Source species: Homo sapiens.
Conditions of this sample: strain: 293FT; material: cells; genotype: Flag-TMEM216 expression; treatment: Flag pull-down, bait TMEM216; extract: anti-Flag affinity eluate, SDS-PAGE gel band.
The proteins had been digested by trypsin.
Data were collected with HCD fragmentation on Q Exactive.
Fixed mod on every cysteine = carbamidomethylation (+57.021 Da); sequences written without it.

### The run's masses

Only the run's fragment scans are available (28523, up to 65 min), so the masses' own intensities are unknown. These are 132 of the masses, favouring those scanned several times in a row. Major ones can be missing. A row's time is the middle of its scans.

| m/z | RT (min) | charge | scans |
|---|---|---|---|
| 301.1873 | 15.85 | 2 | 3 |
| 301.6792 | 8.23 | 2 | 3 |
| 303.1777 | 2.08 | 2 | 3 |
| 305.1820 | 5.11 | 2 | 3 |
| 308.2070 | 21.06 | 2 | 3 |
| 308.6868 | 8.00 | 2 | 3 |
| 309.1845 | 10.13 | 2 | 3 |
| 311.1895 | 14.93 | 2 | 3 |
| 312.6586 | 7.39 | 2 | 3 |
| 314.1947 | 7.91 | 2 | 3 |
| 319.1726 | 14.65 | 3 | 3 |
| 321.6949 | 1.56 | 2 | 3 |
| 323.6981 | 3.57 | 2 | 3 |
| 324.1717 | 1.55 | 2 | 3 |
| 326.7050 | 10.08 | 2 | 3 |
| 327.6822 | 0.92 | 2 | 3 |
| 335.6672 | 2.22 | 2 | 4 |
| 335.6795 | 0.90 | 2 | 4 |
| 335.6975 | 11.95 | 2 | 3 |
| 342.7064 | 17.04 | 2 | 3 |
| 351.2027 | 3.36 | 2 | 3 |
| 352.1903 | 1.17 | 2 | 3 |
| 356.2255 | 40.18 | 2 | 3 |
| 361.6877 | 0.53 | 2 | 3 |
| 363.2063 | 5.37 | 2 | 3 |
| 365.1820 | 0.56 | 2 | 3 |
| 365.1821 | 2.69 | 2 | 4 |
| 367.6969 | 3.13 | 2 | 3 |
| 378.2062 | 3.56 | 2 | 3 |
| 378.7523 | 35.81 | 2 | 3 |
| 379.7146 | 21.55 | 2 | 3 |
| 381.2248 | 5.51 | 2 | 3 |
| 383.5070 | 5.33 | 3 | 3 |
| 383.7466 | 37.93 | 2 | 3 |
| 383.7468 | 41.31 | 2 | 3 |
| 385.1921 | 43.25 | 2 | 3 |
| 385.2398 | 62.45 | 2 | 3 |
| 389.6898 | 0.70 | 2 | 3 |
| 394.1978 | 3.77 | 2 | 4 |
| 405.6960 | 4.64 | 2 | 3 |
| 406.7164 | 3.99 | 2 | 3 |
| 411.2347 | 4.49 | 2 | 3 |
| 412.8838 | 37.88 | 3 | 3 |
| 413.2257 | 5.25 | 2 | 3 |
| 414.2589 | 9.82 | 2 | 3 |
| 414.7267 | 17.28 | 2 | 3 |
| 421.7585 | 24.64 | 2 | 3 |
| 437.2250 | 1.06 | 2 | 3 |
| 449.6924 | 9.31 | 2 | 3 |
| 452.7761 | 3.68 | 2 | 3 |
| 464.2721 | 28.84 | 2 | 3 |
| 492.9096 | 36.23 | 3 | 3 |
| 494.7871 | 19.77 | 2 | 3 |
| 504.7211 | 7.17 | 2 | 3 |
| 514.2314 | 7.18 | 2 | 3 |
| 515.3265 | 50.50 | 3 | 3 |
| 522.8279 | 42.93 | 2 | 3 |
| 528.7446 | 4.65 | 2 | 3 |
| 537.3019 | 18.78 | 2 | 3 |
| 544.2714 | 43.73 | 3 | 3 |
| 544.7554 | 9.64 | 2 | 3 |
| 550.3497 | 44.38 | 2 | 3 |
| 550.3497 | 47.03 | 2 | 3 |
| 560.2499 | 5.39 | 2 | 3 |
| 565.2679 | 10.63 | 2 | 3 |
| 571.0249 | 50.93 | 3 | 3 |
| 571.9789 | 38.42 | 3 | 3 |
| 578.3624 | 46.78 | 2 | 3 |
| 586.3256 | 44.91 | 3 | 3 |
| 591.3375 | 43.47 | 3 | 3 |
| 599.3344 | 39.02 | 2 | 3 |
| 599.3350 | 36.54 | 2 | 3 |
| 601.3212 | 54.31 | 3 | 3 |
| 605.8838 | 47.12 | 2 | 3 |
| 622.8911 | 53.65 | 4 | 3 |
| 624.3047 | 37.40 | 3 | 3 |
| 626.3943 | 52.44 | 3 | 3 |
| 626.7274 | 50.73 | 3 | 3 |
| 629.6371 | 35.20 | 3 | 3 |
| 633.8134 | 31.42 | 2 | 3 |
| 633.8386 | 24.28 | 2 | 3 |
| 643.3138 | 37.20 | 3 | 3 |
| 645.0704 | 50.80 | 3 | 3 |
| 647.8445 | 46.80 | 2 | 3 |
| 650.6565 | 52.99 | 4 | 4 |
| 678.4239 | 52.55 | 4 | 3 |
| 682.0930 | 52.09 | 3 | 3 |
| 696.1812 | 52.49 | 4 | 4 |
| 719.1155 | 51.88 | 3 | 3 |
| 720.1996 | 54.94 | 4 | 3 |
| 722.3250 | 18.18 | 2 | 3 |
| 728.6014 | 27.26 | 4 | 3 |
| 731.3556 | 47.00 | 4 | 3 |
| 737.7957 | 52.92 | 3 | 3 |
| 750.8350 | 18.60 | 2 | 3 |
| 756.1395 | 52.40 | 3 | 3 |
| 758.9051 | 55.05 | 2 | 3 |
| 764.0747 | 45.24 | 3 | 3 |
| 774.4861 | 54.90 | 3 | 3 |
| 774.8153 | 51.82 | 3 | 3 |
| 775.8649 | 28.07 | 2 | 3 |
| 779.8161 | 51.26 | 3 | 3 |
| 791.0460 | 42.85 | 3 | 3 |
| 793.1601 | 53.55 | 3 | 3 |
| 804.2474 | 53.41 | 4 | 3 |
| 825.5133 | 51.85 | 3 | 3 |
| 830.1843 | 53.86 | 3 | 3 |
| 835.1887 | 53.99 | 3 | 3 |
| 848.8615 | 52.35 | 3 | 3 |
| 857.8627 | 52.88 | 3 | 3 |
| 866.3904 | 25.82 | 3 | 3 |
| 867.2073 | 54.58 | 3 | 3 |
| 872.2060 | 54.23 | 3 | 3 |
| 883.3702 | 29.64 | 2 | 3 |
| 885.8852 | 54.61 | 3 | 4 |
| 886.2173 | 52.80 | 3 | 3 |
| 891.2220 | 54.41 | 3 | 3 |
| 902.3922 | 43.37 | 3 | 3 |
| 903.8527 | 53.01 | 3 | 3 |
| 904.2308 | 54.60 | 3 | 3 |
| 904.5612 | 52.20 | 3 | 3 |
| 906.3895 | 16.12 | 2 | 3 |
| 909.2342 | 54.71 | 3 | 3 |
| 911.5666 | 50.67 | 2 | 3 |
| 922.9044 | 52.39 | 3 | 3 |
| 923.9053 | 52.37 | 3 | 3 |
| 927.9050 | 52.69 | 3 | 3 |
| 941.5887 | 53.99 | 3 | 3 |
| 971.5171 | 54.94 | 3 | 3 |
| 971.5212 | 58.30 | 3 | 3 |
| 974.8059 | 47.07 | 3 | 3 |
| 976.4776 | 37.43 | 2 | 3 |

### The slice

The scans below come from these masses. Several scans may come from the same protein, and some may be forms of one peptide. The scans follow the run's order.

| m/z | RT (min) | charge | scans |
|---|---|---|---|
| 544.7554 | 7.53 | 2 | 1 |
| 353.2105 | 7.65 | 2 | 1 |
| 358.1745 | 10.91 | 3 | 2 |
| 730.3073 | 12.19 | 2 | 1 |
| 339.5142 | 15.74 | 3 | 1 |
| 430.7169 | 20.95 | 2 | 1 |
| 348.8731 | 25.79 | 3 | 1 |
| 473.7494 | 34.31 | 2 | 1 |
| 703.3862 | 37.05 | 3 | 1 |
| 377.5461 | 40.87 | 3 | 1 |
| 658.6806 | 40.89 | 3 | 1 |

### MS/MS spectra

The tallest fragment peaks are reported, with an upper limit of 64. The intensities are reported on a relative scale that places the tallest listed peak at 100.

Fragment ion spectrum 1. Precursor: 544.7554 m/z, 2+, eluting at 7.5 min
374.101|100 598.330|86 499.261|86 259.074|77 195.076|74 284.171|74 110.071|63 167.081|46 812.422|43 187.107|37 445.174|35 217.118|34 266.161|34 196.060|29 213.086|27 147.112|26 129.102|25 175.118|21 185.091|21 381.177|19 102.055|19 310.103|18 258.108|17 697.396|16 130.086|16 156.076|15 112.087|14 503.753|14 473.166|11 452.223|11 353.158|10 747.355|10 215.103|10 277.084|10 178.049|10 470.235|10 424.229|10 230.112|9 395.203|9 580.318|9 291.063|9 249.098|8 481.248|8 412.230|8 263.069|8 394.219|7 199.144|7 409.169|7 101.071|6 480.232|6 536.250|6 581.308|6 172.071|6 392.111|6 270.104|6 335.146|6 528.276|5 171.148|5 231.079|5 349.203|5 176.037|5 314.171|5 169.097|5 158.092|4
Proposed peptide: EM(+15.99)DVVSQHK
Chance of being right: 99%
From: Stalled ribosome sensor GCN1 (GCN1, Q92616)
Assignments:
374.101	b3-18
598.330	y5
499.261	y4
259.074	b2-18
284.171	y2
110.071	Imm-H
812.422	y7
187.107	int. VS
266.161	y2-18
213.086	b2-64
147.112	y1
129.102	y1-18
102.055	a1
697.396	y6
130.086	y1-17
473.166	b4-18
452.223	int. VSQH
353.158	int. SQH
215.103	int. DV
277.084	b2
395.203	y3-17
580.318	y5-18
481.248	y4-18
412.230	y3
263.069	int. M(+15.99)D
394.219	y3-18
199.144	int. VV
101.071	Imm-Q
480.232	y8^2+
581.308	y5-17
392.111	b3
335.146	int. SQH-18
171.148	int. VV-28
349.203	y6^2+
314.171	int. DVV
169.097	int. VS-18

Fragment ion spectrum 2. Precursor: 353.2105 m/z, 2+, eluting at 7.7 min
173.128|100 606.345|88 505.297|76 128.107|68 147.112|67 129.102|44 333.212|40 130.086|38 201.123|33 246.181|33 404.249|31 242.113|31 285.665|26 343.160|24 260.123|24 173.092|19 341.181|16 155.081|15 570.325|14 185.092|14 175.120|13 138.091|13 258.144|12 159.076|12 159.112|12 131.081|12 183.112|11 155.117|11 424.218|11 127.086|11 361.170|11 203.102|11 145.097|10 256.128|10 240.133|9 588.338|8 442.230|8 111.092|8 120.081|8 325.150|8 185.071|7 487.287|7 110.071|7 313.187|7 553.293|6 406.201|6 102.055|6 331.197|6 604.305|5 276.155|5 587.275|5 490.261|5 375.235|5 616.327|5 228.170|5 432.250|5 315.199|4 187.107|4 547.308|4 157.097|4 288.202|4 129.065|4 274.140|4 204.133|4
Proposed peptide: VTTASVK
Chance of being right: 99%
From: Stalled ribosome sensor GCN1 (GCN1, Q92616)
Assignments:
173.128	a2
606.345	y6
505.297	y5
147.112	y1
129.102	y1-18
333.212	y3
130.086	y1-17
201.123	b2
246.181	y2
404.249	y4
242.113	int. TAS-18
260.123	int. TAS
173.092	int. TA
155.081	int. TA-18
185.092	int. TT-18
258.144	int. ASV
159.076	int. AS
159.112	int. SV-28
131.081	int. AS-28
183.112	b2-18
361.170	int. TTAS
203.102	int. TT
145.097	int. TA-28
256.128	int. TTA-18
240.133	int. ASV-18
588.338	y6-18
442.230	b5-18
487.287	y5-18
228.170	y2-18
315.199	y3-18
187.107	int. SV
274.140	int. TTA

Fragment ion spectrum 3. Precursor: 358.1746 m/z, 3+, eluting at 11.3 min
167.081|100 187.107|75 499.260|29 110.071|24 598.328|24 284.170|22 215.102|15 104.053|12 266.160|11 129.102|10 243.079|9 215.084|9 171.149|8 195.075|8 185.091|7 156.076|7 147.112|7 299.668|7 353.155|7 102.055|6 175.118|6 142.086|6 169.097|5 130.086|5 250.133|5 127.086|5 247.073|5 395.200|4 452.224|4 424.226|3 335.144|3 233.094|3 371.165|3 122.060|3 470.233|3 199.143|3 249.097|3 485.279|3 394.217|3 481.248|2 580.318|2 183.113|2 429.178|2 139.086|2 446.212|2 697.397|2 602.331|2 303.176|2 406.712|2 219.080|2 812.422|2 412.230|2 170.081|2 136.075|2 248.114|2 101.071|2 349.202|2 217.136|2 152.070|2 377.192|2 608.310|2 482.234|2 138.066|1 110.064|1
Compared with scan 1, this peptide measures about 15.99 Da lighter. The peaks in common include scan 1's y1, y2, y3, y4, y5, y6, y6^2+ and y7.
Proposed peptide: EMDVVSQHK
Chance of being right: 99%
From: Stalled ribosome sensor GCN1 (GCN1, Q92616)
Assignments:
499.260	y4
110.071	Imm-H
598.328	y5
284.170	y2
104.053	Imm-M
266.160	y2-18
129.102	y1-18
243.079	b2-18
147.112	y1
299.668	y5^2+
353.155	int. SQH
102.055	a1
130.086	y1-17
250.133	y4^2+
395.200	y3-17
452.224	int. VSQH
335.144	int. SQH-18
233.094	a2
394.217	y3-18
481.248	y4-18
580.318	y5-18
697.397	y6
406.712	y7^2+
812.422	y7
412.230	y3
101.071	Imm-Q
349.202	y6^2+
482.234	y4-17

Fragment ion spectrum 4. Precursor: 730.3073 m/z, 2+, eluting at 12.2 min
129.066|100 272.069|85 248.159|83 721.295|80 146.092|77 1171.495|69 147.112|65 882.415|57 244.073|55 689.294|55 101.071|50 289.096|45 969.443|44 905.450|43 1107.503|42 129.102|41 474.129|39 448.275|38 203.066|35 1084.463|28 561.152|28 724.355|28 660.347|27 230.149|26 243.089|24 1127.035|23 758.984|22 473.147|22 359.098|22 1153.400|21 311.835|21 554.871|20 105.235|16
Proposed peptide: QCSDSSAM(+15.99)ESLTK
Chance of being right: 99%
From: Stalled ribosome sensor GCN1 (GCN1, Q92616)
Assignments:
272.069	b2-17
248.159	y2
721.295	precursor-18^2+
1171.495	y11
147.112	y1
882.415	y8
101.071	a1
289.096	b2
969.443	y9
905.450	y9-64
1107.503	y11-64
129.102	y1-18
474.129	b4-17
448.275	y4
203.066	int. SD
1084.463	y10
561.152	b5-17
724.355	y6
660.347	y6-64
230.149	y2-18
473.147	b4-18
359.098	b3-17

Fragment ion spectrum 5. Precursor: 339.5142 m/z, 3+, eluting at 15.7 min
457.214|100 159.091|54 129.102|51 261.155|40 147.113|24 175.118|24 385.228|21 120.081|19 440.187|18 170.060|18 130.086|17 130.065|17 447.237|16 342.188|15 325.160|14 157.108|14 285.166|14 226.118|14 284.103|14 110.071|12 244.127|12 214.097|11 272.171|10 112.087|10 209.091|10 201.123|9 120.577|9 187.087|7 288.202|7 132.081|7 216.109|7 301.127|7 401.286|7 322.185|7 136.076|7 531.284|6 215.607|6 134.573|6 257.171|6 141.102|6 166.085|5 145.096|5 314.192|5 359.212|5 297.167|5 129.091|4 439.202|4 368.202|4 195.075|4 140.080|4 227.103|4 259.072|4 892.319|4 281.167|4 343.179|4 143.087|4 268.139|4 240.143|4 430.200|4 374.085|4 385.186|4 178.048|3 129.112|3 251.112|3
Proposed peptide: RQGDIWNK
Chance of being right: 99%
From: Stalled ribosome sensor GCN1 (GCN1, Q92616)
Assignments:
457.214	b4
159.091	Imm-W
129.102	y1-18
261.155	y2
147.113	y1
440.187	b4-17
130.086	y1-17
447.237	y3
342.188	b3
325.160	b3-17
285.166	b2
244.127	y2-17
112.087	Imm-R-17
301.127	int. WN
215.607	y3-17^2+
134.573	b2-17^2+
257.171	a2
314.192	a3
439.202	b4-18
143.087	b2^2+
268.139	b2-17
129.112	a1

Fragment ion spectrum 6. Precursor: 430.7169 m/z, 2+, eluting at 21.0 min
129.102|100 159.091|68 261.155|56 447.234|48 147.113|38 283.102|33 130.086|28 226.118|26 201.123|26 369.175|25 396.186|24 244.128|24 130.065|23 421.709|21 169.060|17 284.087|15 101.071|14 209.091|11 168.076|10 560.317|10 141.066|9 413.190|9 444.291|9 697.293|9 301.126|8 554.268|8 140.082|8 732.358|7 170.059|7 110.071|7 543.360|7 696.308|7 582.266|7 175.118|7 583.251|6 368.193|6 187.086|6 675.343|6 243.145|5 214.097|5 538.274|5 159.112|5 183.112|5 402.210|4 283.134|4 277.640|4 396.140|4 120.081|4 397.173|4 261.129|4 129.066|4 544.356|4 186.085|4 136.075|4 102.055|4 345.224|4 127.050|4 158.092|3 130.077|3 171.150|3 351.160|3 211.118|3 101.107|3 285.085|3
Relative to scan 5, the neutral mass is about 156.10 Da lighter. The peaks in common include that scan's y1, y2 and y3. Moved by the same mass: scan 5's b3 to 186.085 (b2 here).
Proposed peptide: QGDIWNK
Chance of being right: 99%
From: Stalled ribosome sensor GCN1 (GCN1, Q92616)
Assignments:
129.102	y1-18
159.091	Imm-W
261.155	y2
447.234	y3
147.113	y1
283.102	b3-18
130.086	y1-17
396.186	b4-18
244.128	y2-17
421.709	precursor-18^2+
169.060	b2-17
284.087	b3-17
101.071	a1
168.076	b2-18
560.317	y4
697.293	b6-17
301.126	int. WN
732.358	y6
696.308	b6-18
582.266	b5-18
583.251	b5-17
675.343	y5
243.145	y2-18
397.173	b4-17
186.085	b2
158.092	a2
101.107	Imm-K

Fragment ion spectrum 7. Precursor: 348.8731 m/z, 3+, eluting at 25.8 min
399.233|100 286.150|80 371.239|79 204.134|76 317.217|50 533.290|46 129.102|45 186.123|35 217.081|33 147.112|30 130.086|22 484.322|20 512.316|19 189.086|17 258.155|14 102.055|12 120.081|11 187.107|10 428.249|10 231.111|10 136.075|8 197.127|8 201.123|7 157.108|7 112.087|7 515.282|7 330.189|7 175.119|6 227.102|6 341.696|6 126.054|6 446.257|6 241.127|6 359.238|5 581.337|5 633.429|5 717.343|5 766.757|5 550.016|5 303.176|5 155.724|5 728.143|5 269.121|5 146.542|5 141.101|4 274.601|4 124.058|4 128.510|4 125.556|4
Proposed peptide: REILSELGK
Chance of being right: 99%
From: Stalled ribosome sensor GCN1 (GCN1, Q92616)
Assignments:
399.233	b3
286.150	b2
371.239	a3
204.134	y2
317.217	y3
533.290	y5
129.102	y1-18
186.123	y2-18
217.081	int. SE
147.112	y1
130.086	y1-17
484.322	a4
512.316	b4
189.086	int. SE-28
258.155	a2
102.055	Imm-E
187.107	y2-17
428.249	y4-18
201.123	int. LS
112.087	Imm-R-17
515.282	y5-18
446.257	y4
581.337	b5-18
269.121	b2-17

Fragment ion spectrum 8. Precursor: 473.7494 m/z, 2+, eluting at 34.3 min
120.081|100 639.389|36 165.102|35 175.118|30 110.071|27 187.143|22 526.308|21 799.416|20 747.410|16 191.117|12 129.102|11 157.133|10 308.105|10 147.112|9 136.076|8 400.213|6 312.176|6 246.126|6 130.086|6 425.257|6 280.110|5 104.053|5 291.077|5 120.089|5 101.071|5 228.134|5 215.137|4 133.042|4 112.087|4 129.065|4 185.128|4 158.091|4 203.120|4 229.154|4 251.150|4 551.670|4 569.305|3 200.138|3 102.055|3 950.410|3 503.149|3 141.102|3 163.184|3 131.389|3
Proposed peptide: FCLTLHR
Chance of being right: 99%
From: Stalled ribosome sensor GCN1 (GCN1, Q92616)
Assignments:
120.081	Imm-F
639.389	y5
175.118	y1
110.071	Imm-H
187.143	int. LT-28
526.308	y4
799.416	y6
308.105	b2
400.213	y6^2+
312.176	y2
425.257	y3
280.110	a2
215.137	int. LT
133.042	Imm-C(cam)
112.087	Imm-R-17
158.091	y1-17
251.150	int. LH

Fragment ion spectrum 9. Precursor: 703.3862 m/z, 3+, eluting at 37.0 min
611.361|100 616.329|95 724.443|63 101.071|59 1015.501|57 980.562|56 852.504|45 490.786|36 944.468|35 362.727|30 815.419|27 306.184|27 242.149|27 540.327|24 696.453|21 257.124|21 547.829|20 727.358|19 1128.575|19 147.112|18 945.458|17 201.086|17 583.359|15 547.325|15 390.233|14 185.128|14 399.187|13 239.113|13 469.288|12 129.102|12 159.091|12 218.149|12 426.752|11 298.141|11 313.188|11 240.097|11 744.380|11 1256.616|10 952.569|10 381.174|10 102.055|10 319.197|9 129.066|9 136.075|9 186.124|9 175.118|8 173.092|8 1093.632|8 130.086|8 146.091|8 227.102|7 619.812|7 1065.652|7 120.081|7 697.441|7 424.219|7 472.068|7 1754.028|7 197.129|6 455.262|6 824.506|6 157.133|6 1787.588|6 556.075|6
Proposed peptide: RALQAAIQQLAEAQPEATAK
Chance of being right: 99%
From: Stalled ribosome sensor GCN1 (GCN1, Q92616)
Assignments:
611.361	b6
616.329	y6
724.443	b7
101.071	Imm-Q
1015.501	y10
980.562	b9
852.504	b8
490.786	b9^2+
944.468	y9
362.727	b7^2+
815.419	y8
306.184	b6^2+
242.149	int. LQ
540.327	b5
696.453	a7
257.124	int. QQ
547.829	b10^2+ isotope
727.358	y7-17
1128.575	y11
147.112	y1
201.086	int. AE
547.325	b10^2+
390.233	y4
185.128	int. AL
399.187	int. PEAT
469.288	b4
129.102	y1-18
218.149	y2
426.752	b8^2+
298.141	int. PEA
313.188	int. ALQ
744.380	y7
952.569	a9
102.055	Imm-E
319.197	y3
173.092	int. AT
1093.632	b10
130.086	y1-17
227.102	int. PE
619.812	y12-18^2+
1065.652	a10
824.506	a8
157.133	int. AL-28

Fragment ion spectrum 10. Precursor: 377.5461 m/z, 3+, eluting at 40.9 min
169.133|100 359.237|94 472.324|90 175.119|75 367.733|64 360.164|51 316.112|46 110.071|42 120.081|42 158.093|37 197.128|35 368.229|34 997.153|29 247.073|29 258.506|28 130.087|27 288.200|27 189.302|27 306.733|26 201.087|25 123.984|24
Proposed peptide: LMDEAVLALR
Chance of being right: 99%
From: Stalled ribosome sensor GCN1 (GCN1, Q92616)
Assignments:
359.237	y3
472.324	y4
175.119	y1
360.164	b3
316.112	int. DEA
158.093	y1-17
288.200	y2

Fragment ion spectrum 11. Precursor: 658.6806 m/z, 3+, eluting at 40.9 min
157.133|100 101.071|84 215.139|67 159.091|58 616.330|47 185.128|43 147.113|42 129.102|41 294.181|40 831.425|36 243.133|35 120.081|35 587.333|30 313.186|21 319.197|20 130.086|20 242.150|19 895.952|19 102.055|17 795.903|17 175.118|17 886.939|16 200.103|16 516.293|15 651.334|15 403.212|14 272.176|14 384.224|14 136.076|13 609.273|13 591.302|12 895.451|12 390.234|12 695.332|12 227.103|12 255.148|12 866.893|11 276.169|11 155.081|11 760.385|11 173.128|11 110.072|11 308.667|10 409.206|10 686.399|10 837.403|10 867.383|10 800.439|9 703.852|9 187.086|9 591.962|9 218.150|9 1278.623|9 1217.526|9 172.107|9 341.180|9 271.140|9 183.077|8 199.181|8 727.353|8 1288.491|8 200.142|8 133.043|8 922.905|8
Compared with scan 9, this peptide measures about 134.12 Da lighter. Shared peaks include that scan's y1, y2, y3, y4 and y6.
Proposed peptide: ALQAAIQQLAEAQPEATAK with a sodium ion in place of a proton (+21.982 Da) (unlocalised)
Chance of being right: 90%
From: Stalled ribosome sensor GCN1 (GCN1, Q92616)
Assignments:
157.133	a2
101.071	Imm-Q
616.330	y6
185.128	b2
147.113	y1
129.102	y1-18
831.425	y16^2+
313.186	b3
319.197	y3
130.086	y1-17
895.952	y17^2+ isotope
102.055	Imm-E
795.903	y15^2+
886.939	y17-17^2+
384.224	b4
895.451	y17^2+
390.234	y4
695.332	y13-17^2+
760.385	y14^2+
308.667	y6^2+
703.852	y13^2+
218.150	y2
1278.623	y12
271.140	int. QAA
727.353	y7-17

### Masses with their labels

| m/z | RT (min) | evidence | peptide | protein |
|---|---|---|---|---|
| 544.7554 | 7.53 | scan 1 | EM(+15.99)DVVSQHK | GCN1 |
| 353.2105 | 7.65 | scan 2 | VTTASVK | GCN1 |
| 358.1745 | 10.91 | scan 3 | EMDVVSQHK | GCN1 |
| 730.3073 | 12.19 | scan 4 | QCSDSSAM(+15.99)ESLTK | GCN1 |
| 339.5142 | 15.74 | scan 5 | RQGDIWNK | GCN1 |
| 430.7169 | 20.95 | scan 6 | QGDIWNK | GCN1 |
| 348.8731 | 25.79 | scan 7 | REILSELGK | GCN1 |
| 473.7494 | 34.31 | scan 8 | FCLTLHR | GCN1 |
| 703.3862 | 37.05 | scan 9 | RALQAAIQQLAEAQPEATAK | GCN1 |
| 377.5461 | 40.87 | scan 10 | LMDEAVLALR | GCN1 |
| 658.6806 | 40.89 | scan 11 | ALQAAIQQLAEAQPEATAK + a sodium ion in place of a proton (+21.982 Da) (site open) | GCN1 |

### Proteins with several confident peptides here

- Scans 1, 2, 3, 4, 5, 6, 7, 8, 9, 10 and 11: 10 peptides of Stalled ribosome sensor GCN1 (GCN1, Q92616). These scans cover residues 18-24, 27-35, 54-60, 68-87, 134-141, 212-220, 314-323 and 328-340 of its 2671 residues.